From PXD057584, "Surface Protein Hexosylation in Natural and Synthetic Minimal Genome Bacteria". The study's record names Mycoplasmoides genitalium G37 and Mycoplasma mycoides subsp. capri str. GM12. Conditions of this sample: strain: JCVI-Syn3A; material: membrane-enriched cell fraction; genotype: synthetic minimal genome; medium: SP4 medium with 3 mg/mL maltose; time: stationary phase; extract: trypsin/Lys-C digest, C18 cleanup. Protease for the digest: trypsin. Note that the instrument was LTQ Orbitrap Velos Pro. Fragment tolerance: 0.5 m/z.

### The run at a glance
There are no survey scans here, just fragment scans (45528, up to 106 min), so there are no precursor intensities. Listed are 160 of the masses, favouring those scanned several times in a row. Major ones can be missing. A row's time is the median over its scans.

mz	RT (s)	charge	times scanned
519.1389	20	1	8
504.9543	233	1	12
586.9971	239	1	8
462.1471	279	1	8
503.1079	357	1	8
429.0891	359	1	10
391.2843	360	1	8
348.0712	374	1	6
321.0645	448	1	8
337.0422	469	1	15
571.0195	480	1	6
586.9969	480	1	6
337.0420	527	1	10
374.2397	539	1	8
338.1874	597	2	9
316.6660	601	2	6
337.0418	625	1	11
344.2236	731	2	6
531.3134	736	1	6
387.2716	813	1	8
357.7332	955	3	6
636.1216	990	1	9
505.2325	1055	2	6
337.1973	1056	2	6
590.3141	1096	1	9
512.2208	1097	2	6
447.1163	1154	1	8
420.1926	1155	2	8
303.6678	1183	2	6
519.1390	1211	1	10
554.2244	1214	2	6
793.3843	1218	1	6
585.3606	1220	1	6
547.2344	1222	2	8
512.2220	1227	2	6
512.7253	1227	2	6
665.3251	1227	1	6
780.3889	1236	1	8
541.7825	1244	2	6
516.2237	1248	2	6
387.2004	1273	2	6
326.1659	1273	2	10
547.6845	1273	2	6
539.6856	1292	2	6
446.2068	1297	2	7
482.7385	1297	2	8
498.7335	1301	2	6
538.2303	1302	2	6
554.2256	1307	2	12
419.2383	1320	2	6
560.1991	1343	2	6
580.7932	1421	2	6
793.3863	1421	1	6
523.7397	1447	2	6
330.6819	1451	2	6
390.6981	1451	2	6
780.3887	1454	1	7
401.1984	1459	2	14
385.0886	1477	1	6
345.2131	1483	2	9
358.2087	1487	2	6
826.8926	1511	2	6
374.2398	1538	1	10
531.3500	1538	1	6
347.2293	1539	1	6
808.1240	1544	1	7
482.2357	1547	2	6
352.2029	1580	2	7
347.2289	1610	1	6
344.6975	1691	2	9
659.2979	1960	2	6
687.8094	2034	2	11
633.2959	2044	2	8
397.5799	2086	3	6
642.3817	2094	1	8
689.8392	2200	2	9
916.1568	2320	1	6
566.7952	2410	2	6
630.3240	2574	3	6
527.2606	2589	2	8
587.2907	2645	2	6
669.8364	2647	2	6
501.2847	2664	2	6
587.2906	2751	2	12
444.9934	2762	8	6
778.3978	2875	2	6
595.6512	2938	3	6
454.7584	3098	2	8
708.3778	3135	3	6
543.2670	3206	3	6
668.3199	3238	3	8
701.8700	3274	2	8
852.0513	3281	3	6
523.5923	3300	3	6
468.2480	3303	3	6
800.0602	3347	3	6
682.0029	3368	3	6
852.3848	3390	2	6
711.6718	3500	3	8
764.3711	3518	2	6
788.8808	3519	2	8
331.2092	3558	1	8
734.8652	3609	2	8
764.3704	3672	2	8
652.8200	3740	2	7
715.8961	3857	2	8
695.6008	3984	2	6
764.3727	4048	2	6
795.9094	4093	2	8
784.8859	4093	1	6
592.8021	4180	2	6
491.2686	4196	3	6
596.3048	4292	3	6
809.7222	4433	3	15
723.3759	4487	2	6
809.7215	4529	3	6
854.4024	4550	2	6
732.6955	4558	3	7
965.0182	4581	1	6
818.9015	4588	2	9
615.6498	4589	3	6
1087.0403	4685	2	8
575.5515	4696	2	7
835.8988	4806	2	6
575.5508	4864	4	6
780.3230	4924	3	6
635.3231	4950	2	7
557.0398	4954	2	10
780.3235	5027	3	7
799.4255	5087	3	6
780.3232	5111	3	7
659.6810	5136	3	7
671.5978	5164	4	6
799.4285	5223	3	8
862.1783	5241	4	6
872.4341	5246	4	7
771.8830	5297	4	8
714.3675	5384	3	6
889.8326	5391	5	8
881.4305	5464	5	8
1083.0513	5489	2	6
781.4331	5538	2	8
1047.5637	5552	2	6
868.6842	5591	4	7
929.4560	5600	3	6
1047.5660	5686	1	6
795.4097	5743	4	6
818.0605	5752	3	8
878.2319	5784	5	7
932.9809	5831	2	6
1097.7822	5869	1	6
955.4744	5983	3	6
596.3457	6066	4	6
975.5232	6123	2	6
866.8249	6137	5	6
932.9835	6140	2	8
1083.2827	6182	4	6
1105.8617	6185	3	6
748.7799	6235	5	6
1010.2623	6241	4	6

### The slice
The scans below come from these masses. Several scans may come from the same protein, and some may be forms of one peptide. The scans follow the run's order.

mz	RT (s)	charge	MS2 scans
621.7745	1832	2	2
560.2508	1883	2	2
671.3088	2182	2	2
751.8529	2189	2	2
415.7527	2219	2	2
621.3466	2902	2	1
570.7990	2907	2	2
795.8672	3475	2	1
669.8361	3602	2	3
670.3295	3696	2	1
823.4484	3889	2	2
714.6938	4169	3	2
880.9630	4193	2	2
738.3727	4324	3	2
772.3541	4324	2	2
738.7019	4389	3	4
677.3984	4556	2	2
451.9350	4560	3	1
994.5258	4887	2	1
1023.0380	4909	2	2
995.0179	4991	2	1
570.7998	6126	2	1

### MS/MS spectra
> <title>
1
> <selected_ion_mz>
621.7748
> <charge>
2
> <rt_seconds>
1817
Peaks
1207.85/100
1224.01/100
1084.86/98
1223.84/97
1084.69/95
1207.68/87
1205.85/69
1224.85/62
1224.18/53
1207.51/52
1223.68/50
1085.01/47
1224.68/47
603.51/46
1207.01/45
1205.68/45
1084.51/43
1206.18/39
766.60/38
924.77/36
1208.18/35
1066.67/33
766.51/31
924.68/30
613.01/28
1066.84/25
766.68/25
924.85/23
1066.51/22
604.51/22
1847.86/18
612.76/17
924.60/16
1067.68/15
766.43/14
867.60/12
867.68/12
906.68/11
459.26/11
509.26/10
Suggested sequence: GTC(cam)GTYNNDIK
Posterior probability: 90%
Annotation:
- b5-H2O, 459.26
- y5, 603.51
- y5 isotope, 604.51
- p-H2O++, 613.01
- y6, 766.60
- y7, 867.60
- y8-H2O, 906.68
- y8, 924.77
- y9-H2O, 1066.84
- y9-H2O isotope, 1067.68
- y9, 1084.86

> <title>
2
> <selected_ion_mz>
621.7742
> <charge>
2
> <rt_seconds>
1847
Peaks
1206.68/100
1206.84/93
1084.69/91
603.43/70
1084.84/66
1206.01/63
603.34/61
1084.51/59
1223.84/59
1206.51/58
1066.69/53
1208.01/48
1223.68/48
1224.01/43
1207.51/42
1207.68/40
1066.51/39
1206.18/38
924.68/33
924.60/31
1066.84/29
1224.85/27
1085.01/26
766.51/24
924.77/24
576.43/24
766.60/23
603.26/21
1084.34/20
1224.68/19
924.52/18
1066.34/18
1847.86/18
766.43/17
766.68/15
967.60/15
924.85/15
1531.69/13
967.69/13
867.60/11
The same precursor as scan 1. The peaks in common include that scan's y5, y6, y7, y8 and y9.
Suggested sequence: GTC(cam)GTYNNDIK
Posterior probability: 90%
Annotation:
- y5, 603.43
- y6, 766.51
- y7, 867.60
- y8, 924.68
- y9, 1084.69

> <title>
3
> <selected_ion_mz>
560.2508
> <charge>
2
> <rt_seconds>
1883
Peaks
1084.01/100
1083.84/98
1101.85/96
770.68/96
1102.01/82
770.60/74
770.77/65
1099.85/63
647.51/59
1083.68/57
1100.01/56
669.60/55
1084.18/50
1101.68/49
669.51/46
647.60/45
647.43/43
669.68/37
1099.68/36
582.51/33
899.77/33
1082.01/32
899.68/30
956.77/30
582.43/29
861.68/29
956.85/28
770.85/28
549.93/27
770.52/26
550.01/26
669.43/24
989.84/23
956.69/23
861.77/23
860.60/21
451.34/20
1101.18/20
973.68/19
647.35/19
Suggested sequence: YGETSSSFNK
Posterior probability: 90%
Annotation:
- b4, 451.34
- y5, 582.51
- y6, 669.60
- y7, 770.68
- y8, 899.77
- y9, 956.77
- b9, 973.68

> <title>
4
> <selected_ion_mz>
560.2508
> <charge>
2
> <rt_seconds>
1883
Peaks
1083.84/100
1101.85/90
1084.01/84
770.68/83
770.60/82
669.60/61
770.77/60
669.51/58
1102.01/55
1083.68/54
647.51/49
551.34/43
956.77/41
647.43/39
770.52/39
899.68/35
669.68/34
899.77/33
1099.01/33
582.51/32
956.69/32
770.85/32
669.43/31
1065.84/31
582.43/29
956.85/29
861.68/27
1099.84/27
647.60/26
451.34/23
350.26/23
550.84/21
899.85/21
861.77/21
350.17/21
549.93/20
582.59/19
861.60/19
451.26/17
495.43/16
Same precursor as scan 3 and at about the same time. Recurring here: that scan's b4, y5, y6, y7, y8 and y9.
Suggested sequence: YGETSSSFNK
Posterior probability: 90%
Annotation:
- b3, 350.26
- b4, 451.34
- y4, 495.43
- p-H2O++, 551.34
- y5, 582.51
- y6, 669.60
- y7, 770.68
- y8, 899.68
- y9, 956.77

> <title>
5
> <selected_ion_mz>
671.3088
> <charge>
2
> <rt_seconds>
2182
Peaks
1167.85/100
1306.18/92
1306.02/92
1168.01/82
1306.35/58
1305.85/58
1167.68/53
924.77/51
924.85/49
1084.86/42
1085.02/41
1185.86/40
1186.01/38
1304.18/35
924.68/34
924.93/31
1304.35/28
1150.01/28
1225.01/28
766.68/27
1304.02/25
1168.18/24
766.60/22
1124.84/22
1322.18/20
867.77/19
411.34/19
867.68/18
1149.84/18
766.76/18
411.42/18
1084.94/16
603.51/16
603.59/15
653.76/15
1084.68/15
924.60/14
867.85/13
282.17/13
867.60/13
Relative to scan 1, the neutral mass is about 99.07 Da heavier. Recurring here: scan 1's y5, y6, y7, y8 and y9.
Suggested sequence: VGTC(cam)GTYNNDIK
Posterior probability: 90%
Annotation:
- y5, 603.51
- y6, 766.68
- y7, 867.77
- y8, 924.77
- y9, 1084.86
- y10, 1185.86

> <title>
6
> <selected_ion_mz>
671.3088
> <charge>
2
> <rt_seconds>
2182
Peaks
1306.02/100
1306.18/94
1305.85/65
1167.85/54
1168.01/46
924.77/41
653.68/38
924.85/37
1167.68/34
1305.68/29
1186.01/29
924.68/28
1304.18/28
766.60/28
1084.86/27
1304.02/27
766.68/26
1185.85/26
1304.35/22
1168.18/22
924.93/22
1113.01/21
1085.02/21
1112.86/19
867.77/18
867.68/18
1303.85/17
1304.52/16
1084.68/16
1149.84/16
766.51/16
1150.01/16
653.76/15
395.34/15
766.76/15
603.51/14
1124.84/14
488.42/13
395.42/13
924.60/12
Same precursor as scan 5 and at about the same time. The peaks in common include scan 5's y5, y6, y7, y8, y9 and y10.
Suggested sequence: VGTC(cam)GTYNNDIK
Posterior probability: 90%
Annotation:
- y5, 603.51
- y6, 766.60
- y7, 867.77
- y8, 924.77
- y9, 1084.86
- y10, 1186.01

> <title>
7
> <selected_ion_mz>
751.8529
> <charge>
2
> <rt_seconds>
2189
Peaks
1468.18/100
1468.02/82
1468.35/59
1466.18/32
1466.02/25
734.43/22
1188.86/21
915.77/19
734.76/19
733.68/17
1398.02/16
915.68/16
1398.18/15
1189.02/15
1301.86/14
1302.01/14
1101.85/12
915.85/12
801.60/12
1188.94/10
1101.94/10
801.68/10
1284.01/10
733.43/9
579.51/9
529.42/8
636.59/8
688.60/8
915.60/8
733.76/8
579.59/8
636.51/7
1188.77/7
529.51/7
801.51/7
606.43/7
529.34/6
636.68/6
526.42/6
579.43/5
Suggested sequence: SNLSWNSTNNHTK
Posterior probability: 90%
Annotation:
- y7, 801.60
- y8, 915.77
- y9, 1101.85
- y10, 1188.86
- y11-H2O, 1284.01
- y11, 1301.86
- y12-H2O, 1398.02

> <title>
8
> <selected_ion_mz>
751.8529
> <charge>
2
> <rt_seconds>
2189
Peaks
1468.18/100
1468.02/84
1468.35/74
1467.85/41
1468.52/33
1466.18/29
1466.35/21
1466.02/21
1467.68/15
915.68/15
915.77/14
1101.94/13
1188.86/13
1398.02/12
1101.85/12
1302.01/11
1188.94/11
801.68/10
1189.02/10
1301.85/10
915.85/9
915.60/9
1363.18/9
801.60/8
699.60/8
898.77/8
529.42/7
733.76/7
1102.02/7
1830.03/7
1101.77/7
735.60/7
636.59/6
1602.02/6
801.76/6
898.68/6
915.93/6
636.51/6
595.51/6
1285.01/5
The same precursor as scan 7 and at about the same time. Recurring here: scan 7's y7, y8, y9, y10 and y11.
Suggested sequence: SNLSWNSTNNHTK
Posterior probability: 90%
Annotation:
- y12-H2O++, 699.60
- y7, 801.68
- y8-NH3, 898.77
- y8, 915.68
- y9, 1101.94
- y10, 1188.86
- y11-NH3, 1285.01
- y11, 1302.01
- y12-H2O, 1398.02

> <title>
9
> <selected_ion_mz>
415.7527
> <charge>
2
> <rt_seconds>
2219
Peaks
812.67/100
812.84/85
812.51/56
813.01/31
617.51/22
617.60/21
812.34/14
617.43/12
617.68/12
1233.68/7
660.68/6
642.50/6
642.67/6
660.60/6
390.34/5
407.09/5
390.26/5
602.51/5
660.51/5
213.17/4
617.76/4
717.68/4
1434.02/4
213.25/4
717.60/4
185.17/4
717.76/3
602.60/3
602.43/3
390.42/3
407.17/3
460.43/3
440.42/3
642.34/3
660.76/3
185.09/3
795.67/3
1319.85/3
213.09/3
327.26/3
Suggested sequence: IGTVIEAK
Posterior probability: 65%
Annotation:
- p-H2O++, 407.09
- y4, 460.43
- y6-H2O, 642.50
- y6, 660.68
- y7, 717.68

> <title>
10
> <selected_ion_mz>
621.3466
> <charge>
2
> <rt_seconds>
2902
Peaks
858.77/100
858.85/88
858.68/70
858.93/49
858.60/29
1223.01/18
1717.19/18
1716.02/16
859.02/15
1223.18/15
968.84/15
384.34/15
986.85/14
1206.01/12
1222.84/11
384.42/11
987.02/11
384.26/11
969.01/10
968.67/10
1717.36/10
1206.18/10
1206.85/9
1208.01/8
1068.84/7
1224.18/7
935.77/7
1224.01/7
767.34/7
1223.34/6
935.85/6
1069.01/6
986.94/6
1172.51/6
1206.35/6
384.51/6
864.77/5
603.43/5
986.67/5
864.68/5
Suggested sequence: VGVQPDGTVITR
Posterior probability: 40%
Annotation:
- b4, 384.34
- y8, 858.77
- y9-H2O, 968.84
- y9, 986.85
- y10-NH3, 1068.84

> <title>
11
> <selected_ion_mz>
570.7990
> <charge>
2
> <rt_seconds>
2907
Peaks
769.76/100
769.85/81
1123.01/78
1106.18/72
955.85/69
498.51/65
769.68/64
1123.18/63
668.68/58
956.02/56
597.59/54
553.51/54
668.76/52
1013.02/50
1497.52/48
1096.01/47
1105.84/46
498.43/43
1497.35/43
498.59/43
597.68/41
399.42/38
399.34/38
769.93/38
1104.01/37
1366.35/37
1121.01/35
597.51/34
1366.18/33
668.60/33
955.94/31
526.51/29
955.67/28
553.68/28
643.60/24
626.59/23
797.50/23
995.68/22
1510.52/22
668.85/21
Suggested sequence: ANWTAVVSHR
Posterior probability: 90%
Annotation:
- y3, 399.42
- y4, 498.51
- b5-H2O, 526.51
- y5, 597.59
- b6-NH3, 626.59
- b6, 643.60
- y6, 668.68
- y7, 769.76
- y8, 955.85

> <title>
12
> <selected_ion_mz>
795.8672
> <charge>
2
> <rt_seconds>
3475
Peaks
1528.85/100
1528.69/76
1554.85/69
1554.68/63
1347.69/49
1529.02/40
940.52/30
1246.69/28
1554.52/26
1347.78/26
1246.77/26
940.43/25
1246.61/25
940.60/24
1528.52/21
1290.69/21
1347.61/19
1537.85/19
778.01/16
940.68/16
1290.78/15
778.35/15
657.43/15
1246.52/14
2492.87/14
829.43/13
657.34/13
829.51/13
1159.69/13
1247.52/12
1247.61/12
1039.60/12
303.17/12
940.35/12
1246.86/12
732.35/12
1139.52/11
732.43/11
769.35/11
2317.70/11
Suggested sequence: NETSTNDATSFIYK
Posterior probability: 90%
Annotation:
- y5, 657.43
- y7, 829.43
- y10, 1159.69
- y11, 1246.69
- y12, 1347.69

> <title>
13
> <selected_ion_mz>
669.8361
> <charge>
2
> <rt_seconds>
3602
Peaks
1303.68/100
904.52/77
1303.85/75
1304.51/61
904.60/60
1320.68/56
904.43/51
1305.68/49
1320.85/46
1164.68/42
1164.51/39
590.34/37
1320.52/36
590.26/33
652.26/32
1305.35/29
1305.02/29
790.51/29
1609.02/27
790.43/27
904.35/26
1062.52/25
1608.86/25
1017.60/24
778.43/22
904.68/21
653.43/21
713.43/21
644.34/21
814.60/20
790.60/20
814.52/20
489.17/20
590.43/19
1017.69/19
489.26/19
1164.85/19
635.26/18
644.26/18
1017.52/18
Suggested sequence: SSFINSLTNNNK
Posterior probability: 90%
Annotation:
- y4, 489.17
- y5, 590.34
- y7, 790.51
- y8, 904.52
- y9, 1017.60
- y10, 1164.68

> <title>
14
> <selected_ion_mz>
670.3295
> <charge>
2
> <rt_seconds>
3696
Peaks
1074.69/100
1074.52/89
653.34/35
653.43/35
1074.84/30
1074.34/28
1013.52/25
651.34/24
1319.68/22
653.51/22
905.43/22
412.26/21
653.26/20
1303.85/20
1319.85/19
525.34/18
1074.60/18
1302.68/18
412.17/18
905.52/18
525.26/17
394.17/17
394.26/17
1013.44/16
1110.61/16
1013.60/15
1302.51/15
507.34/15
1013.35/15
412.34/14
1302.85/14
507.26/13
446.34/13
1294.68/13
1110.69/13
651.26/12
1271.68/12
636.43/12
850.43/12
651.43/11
Suggested sequence: SSFINSLTN(deam)NNK
Posterior probability: 15%
Other possibilities: SSFINSLTNNN(deam)K (confidence 10%); SSFINSLTNN(deam)NK (confidence 10%)
Localization is not certain.
Annotation (first sequence):
- b6, 636.43
- b8, 850.43
- y8, 905.43

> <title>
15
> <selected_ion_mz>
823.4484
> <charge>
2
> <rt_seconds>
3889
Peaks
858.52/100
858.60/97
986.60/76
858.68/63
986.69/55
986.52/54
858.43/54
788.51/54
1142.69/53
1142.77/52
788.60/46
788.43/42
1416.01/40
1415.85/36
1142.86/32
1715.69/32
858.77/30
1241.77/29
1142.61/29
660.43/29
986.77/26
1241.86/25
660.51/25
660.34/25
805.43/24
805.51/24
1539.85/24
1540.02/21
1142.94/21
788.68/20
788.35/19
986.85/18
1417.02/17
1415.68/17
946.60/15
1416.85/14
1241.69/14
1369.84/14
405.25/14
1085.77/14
Suggested sequence: LYQVGVQPDGTVITR
Posterior probability: 90%
Annotation:
- b3, 405.25
- b6, 660.43
- b7, 788.51
- y8, 858.52
- y9, 986.60
- y10, 1085.77
- y11, 1142.69
- y12, 1241.77
- y13, 1369.84

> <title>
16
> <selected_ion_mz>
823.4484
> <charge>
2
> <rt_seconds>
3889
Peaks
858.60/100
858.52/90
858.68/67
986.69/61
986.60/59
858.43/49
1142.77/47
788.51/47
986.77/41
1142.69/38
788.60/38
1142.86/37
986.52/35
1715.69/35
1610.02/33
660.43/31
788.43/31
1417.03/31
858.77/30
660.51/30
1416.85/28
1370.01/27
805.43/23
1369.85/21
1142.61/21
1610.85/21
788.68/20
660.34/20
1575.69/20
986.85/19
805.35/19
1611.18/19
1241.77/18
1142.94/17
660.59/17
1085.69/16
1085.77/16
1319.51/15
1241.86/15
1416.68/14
The same precursor as scan 15 and at about the same time. The peaks in common include scan 15's b6, b7, y8, y9, y10, y11, y12 and y13.
Suggested sequence: LYQVGVQPDGTVITR
Posterior probability: 90%
Annotation:
- b6, 660.43
- b7, 788.51
- y8, 858.60
- y9, 986.69
- y10, 1085.69
- y11, 1142.77
- y12, 1241.77
- y13, 1370.01

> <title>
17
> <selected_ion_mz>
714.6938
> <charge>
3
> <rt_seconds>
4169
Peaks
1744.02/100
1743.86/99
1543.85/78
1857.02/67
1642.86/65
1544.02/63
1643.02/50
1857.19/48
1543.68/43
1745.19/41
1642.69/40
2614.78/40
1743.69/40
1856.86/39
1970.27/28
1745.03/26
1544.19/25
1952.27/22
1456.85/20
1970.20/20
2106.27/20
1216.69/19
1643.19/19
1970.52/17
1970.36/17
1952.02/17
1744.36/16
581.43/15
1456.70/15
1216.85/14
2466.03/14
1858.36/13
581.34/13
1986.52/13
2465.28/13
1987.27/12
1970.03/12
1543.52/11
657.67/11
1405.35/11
Suggested sequence: ATILTVSDNLNDHSNDLTAK
Posterior probability: 60%
Annotation:
- b6-H2O, 581.43
- y18+++, 657.67
- y13, 1456.85
- y14, 1543.85
- y15, 1642.86
- y16, 1744.02
- y17, 1857.02
- y18, 1970.27

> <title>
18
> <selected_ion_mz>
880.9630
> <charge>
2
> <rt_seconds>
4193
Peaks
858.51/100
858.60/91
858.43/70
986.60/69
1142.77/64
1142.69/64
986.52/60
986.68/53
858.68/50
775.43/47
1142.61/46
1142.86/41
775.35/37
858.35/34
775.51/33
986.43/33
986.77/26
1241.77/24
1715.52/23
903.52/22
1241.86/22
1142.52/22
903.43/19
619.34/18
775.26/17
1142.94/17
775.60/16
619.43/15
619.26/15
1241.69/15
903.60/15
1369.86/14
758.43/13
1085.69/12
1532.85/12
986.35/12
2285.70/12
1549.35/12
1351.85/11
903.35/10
Against scan 15, this peptide measures about 115.03 Da heavier. Recurring here: scan 15's y8, y9, y10, y11, y12 and y13. Moved by the same mass: scan 15's b6 to 775.43 (b7 here), b7 to 903.52 (b8 here).
Suggested sequence: DLYQVGVQPDGTVITR
Posterior probability: 90%
Annotation:
- b5, 619.34
- b7-NH3, 758.43
- b7, 775.43
- y8, 858.51
- b8, 903.52
- y9, 986.60
- y10, 1085.69
- y11, 1142.77
- y12, 1241.77
- y13-H2O, 1351.85
- y13, 1369.86
- y14, 1532.85

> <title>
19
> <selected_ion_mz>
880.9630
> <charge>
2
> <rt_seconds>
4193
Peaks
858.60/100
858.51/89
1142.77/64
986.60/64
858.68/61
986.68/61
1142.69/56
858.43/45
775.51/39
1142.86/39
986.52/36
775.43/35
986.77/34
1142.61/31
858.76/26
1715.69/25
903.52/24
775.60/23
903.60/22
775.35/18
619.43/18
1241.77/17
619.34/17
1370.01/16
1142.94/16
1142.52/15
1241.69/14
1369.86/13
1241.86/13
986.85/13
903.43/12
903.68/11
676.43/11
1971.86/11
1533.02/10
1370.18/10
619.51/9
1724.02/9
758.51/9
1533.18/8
The same precursor as scan 18 and at about the same time. Recurring here: scan 18's b7, b8, y8, y9, y11, y12, y13 and y14.
Suggested sequence: DLYQVGVQPDGTVITR
Posterior probability: 90%
Annotation:
- b5, 619.43
- b6, 676.43
- b7-NH3, 758.51
- b7, 775.51
- y8, 858.60
- b8, 903.52
- y9, 986.60
- y11, 1142.77
- y12, 1241.77
- y13, 1370.01
- y14, 1533.02

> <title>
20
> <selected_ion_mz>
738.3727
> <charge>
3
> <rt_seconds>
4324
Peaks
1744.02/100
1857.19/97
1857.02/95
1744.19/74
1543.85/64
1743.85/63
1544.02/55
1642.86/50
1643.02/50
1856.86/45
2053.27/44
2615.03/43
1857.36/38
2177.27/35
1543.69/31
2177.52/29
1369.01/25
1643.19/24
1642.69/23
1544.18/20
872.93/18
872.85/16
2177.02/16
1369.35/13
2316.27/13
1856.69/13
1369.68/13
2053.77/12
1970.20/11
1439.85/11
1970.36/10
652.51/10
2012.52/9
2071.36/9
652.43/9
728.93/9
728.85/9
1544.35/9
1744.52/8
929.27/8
Suggested sequence: AATILTVSDNLNDHSNDLTAK
Posterior probability: 90%
Annotation:
- b7-H2O, 652.51
- y13++, 728.93
- y16++ or b9, 872.85
- y17++, 929.27
- y13-NH3, 1439.85
- y14, 1543.85
- y15, 1642.86
- y16, 1744.02
- y17, 1857.19
- y18, 1970.20
- y19, 2071.36

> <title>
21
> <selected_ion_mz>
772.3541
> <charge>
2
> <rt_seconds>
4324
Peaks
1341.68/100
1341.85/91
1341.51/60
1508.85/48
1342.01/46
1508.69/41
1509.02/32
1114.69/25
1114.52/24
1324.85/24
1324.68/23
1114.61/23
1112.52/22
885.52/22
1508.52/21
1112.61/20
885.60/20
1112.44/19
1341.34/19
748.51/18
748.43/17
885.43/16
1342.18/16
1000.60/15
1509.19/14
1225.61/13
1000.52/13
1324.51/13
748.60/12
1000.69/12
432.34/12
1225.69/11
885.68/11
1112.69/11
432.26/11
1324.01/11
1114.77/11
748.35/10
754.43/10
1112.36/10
Suggested sequence: SDNLNDHSNDLTAK
Posterior probability: 99%
Annotation:
- y4, 432.34
- y7, 748.51
- y8, 885.52
- y9, 1000.60
- b10, 1112.52
- y10, 1114.69
- b11, 1225.61
- y12-NH3, 1324.68
- y12, 1341.68

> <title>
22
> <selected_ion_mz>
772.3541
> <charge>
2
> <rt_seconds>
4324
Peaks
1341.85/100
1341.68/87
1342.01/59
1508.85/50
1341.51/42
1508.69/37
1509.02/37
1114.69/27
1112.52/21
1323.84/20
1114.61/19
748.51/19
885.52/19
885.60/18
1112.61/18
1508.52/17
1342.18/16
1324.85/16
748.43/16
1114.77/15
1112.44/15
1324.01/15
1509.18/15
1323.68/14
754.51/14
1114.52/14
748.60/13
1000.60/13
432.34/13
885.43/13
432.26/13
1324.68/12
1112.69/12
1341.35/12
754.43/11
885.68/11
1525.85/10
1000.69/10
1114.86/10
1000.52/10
Same precursor as scan 21 and at about the same time. The peaks in common include scan 21's b10, y4, y7, y8, y9, y10 and y12.
Suggested sequence: SDNLNDHSNDLTAK
Posterior probability: 90%
Annotation:
- y4, 432.34
- y7, 748.51
- y8, 885.52
- y9, 1000.60
- b10, 1112.52
- y10, 1114.69
- y12-H2O, 1323.68
- y12, 1341.85

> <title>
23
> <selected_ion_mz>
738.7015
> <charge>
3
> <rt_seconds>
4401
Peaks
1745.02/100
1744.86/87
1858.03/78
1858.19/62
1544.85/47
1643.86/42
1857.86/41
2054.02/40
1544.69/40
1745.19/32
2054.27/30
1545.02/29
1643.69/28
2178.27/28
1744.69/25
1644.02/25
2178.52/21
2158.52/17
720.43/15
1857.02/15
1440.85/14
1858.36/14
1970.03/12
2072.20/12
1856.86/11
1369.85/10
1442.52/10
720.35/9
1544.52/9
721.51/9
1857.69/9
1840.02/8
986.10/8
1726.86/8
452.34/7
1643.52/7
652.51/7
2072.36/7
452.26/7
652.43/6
Suggested sequence: AATILTVSDN(deam)LNDHSNDLTAK
Posterior probability: 30%
Other possibilities: AATILTVSDNLNDHSN(deam)DLTAK (confidence 10%); AATILTVSDNLN(deam)DHSNDLTAK (confidence 10%)
Localization is not certain.
Annotation (first sequence):
- b5-H2O, 452.34
- b7-H2O, 652.51
- y13-H2O++, 720.43
- y18++, 986.10
- y13-NH3, 1440.85
- y14, 1544.85
- y15, 1643.86
- y16-H2O, 1726.86
- y16, 1745.02
- y17-H2O, 1840.02
- y17, 1858.03
- y19, 2072.20

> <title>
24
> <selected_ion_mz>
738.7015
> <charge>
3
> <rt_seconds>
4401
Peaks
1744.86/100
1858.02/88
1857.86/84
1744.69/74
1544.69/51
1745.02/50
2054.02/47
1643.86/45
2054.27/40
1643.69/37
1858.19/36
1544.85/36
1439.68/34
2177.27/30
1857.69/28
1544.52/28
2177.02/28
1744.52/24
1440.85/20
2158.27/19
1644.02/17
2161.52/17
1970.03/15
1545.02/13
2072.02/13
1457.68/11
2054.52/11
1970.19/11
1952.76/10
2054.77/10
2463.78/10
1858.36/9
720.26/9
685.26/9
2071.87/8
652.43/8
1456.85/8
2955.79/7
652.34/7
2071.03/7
Suggested sequence: AATILTVSDNLNDHSN(deam)DLTAK
Posterior probability: 10%
Other possibilities: AATILTVSDN(deam)LNDHSNDLTAK (confidence 10%); AATILTVSDNLN(deam)DHSNDLTAK (confidence 10%)
Localization is not certain.
Annotation (first sequence):
- b7-H2O, 652.43
- y13-H2O++, 720.26
- y13, 1457.68
- y14, 1544.69
- y15, 1643.86
- y16, 1744.86
- y17, 1858.02
- y19, 2072.02

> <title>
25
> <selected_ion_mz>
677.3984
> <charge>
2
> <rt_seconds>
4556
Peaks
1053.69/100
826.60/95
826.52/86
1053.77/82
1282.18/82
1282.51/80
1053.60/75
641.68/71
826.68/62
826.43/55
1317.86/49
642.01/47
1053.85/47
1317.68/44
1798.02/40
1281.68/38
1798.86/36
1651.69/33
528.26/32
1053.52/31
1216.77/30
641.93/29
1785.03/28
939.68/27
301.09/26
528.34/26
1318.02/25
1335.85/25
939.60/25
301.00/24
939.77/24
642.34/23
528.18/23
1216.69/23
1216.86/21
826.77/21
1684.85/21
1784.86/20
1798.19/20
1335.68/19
Suggested sequence: HYNIPVVIIGTK
Posterior probability: 90%
Annotation:
- b2, 301.09
- b4, 528.26
- y8, 826.60
- y9, 939.68
- y10, 1053.69
- y11, 1216.77

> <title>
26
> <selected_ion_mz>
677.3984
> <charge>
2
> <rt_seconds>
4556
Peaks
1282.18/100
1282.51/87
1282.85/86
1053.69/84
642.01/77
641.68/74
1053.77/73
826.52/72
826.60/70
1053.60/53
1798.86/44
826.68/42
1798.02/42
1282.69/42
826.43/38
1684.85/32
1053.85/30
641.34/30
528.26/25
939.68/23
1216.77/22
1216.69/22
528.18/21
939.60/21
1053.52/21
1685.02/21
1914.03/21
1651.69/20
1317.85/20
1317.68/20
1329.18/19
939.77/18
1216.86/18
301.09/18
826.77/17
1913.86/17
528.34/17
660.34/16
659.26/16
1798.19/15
Same precursor as scan 25 and at about the same time. The peaks in common include scan 25's b2, b4, y8, y9, y10 and y11.
Suggested sequence: HYNIPVVIIGTK
Posterior probability: 90%
Annotation:
- b2, 301.09
- b4, 528.26
- y8, 826.52
- y9, 939.68
- y10, 1053.69
- y11, 1216.77

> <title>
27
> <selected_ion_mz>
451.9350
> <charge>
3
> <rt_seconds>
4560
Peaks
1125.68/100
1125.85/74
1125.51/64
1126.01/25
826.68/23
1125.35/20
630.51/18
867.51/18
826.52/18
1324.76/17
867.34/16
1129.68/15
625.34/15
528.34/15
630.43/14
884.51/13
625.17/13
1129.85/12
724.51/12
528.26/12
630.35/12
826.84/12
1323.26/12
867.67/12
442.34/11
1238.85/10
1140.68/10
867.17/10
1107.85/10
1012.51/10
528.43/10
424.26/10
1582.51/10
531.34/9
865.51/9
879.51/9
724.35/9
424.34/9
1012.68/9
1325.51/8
Suggested sequence: HYNIPVVIIGTK
Posterior probability: 90%
Annotation:
- b4, 528.34
- y5, 531.34
- b5, 625.34
- y6, 630.51
- b6, 724.51
- y8, 826.68

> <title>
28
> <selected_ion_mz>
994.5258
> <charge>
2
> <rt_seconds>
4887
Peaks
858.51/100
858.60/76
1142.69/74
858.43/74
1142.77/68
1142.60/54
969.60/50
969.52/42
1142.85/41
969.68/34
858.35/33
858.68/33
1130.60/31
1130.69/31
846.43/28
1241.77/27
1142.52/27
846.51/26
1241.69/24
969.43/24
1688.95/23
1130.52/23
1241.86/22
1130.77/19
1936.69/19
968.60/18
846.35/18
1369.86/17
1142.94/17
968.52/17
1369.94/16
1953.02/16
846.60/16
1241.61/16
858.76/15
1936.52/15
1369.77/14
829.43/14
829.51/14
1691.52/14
Against scan 18, the neutral mass is about 227.13 Da heavier. Shared peaks include scan 18's y8, y11, y12 and y13. Shifted by that mass: that scan's b5 to 846.43 (b7 here), b8 to 1130.60 (b10 here).
Suggested sequence: NLDLYQVGVQPDGTVITR
Posterior probability: 60%
Annotation:
- b7-NH3, 829.43
- b7, 846.43
- y8, 858.51
- y9-H2O, 968.60
- y9-NH3, 969.43
- b10, 1130.60
- y11, 1142.69
- y12, 1241.77
- y13, 1369.86

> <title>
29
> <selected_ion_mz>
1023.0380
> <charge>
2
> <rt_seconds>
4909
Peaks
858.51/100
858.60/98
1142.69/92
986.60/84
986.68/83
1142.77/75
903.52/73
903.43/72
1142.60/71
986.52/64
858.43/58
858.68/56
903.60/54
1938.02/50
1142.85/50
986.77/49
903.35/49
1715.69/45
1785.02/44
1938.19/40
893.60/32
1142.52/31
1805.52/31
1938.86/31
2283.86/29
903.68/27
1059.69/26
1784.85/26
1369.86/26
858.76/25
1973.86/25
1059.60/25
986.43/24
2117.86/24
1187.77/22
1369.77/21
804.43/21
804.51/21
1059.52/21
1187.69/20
Suggested sequence: (cam)-NLDLYQVGVQPDGTVITR
Posterior probability: 30%
Annotation:
- b6, 804.43
- y8, 858.51
- b7, 903.52
- y9, 986.60
- b9, 1059.69
- y11, 1142.69
- b10, 1187.77
- y13, 1369.86

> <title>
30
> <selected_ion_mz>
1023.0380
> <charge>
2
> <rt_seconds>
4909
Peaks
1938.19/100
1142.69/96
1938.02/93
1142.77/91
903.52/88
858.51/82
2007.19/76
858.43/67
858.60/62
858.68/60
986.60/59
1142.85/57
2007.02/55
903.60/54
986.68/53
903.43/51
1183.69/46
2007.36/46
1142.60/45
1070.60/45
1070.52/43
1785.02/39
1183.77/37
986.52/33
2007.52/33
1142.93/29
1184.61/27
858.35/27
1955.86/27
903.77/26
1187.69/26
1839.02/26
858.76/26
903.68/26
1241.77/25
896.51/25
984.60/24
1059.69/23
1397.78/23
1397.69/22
Suggested sequence: (cam)-NLDLYQVGVQPDGTVITR
Posterior probability: 30%
Annotation:
- y8, 858.51
- b7, 903.52
- y9, 986.60
- b9, 1059.69
- y11, 1142.69
- b10, 1187.69
- y12, 1241.77

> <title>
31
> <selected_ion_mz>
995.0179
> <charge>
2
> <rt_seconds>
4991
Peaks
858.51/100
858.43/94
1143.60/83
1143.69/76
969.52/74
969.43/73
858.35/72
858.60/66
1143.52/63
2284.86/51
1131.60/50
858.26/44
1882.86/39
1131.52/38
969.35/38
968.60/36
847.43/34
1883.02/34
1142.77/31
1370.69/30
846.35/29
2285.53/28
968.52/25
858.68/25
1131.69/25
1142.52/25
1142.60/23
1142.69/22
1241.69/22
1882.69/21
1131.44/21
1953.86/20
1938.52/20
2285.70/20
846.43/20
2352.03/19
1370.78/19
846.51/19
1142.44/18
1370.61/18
Relative to scan 18, this peptide measures about 228.11 Da heavier. The peaks in common include scan 18's y8, y11 and y12. Shifted by that mass: scan 18's b5 to 847.43 (b7 here), b8 to 1131.60 (b10 here).
Suggested sequence: NLDLYQ(deam)VGVQPDGTVITR
Posterior probability: 55%
Annotation:
- b7, 847.43
- y8, 858.51
- y9-H2O, 968.52
- b10, 1131.60
- y11, 1142.77
- y12, 1241.69
- y13, 1370.69

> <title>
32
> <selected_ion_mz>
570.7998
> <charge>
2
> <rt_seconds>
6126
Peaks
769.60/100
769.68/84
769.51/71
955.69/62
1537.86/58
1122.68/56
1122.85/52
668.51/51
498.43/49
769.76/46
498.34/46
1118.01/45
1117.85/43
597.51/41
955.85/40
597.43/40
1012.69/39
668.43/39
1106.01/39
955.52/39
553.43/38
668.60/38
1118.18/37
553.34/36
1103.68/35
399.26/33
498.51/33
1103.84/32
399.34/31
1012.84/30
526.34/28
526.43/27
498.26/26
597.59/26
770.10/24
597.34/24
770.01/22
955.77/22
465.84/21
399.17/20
Same precursor as scan 11, but 54 min later. Shared peaks include that scan's y3, y4, y5, y6, y7 and y8.
Suggested sequence: ANWTAVVSHR
Posterior probability: 90%
Annotation:
- y3, 399.26
- y4, 498.43
- b5-H2O, 526.34
- y5, 597.51
- y6, 668.51
- y7, 769.60
- y8, 955.69

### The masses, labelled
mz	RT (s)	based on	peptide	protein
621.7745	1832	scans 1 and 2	GTC(cam)GTYNNDIK	Uridine phosphorylase (A0AAE2EJ91)
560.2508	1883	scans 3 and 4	YGETSSSFNK	Lipoprotein (A0AAE2EIX7)
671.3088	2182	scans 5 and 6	VGTC(cam)GTYNNDIK	Uridine phosphorylase (A0AAE2EJ91)
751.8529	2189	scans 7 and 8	SNLSWNSTNNHTK	Lipoprotein (A0AAE2EIX7)
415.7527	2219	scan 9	IGTVIEAK (uncertain)	Uridine phosphorylase (A0AAE2EJ91), if the peptide is right
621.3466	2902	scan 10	VGVQPDGTVITR (only a guess)	infC, if the peptide is right
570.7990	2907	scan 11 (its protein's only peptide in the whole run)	ANWTAVVSHR	eno (rests on one peptide)
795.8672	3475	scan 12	NETSTNDATSFIYK	Lipoprotein (A0AAE2EIX7)
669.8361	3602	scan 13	SSFINSLTNNNK	engB
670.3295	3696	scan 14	SSFINSLTN(deam)NNK (only a guess)	engB, if the peptide is right
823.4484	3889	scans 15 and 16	LYQVGVQPDGTVITR	infC
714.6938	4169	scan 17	ATILTVSDNLNDHSNDLTAK (uncertain)	Uridine phosphorylase (A0AAE2EJ91), if the peptide is right
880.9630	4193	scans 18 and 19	DLYQVGVQPDGTVITR	infC
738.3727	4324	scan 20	AATILTVSDNLNDHSNDLTAK	Uridine phosphorylase (A0AAE2EJ91)
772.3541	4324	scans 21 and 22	SDNLNDHSNDLTAK	Uridine phosphorylase (A0AAE2EJ91)
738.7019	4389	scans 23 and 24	AATILTVSDN(deam)LNDHSNDLTAK (only a guess)	Uridine phosphorylase (A0AAE2EJ91), if the peptide is right
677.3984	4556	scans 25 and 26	HYNIPVVIIGTK	engB
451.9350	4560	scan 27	HYNIPVVIIGTK	engB
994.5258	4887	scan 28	NLDLYQVGVQPDGTVITR (uncertain)	infC, if the peptide is right
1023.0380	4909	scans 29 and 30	(cam)-NLDLYQVGVQPDGTVITR (only a guess)	infC, if the peptide is right
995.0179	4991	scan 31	NLDLYQ(deam)VGVQPDGTVITR (uncertain)	infC, if the peptide is right
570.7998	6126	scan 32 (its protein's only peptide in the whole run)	ANWTAVVSHR	eno (rests on one peptide)

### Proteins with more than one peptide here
- Scans 1, 2, 5, 6, 20, 21 and 22: 4 peptides of Uridine phosphorylase (TS59_0916, A0AAE2EJ91, Mycoplasma mycoides). These scans cover residues 85-96 and 177-197 of its 217 residues. Scans 9, 17, 23 and 24 may belong here too.
- Scans 3, 4, 7, 8 and 12: 3 peptides of Lipoprotein (TS59_0628, A0AAE2EIX7, Mycoplasma mycoides). These scans cover residues 82-95, 98-110 and 187-196 of its 341 residues.
- Scans 13, 25, 26 and 27: 2 peptides of Probable GTP-binding protein EngB (engB, Q6MTV5, Mycoplasma mycoides). These scans cover residues 36-47 and 132-143 of its 196 residues. Scan 14 may belong here too.
- Scans 15, 16, 18 and 19: 2 peptides of Translation initiation factor IF-3 (infC, Q6MU22, Mycoplasma mycoides). These scans cover residues 54-69 of its 181 residues. Scans 10, 28, 29, 30 and 31 may belong here too.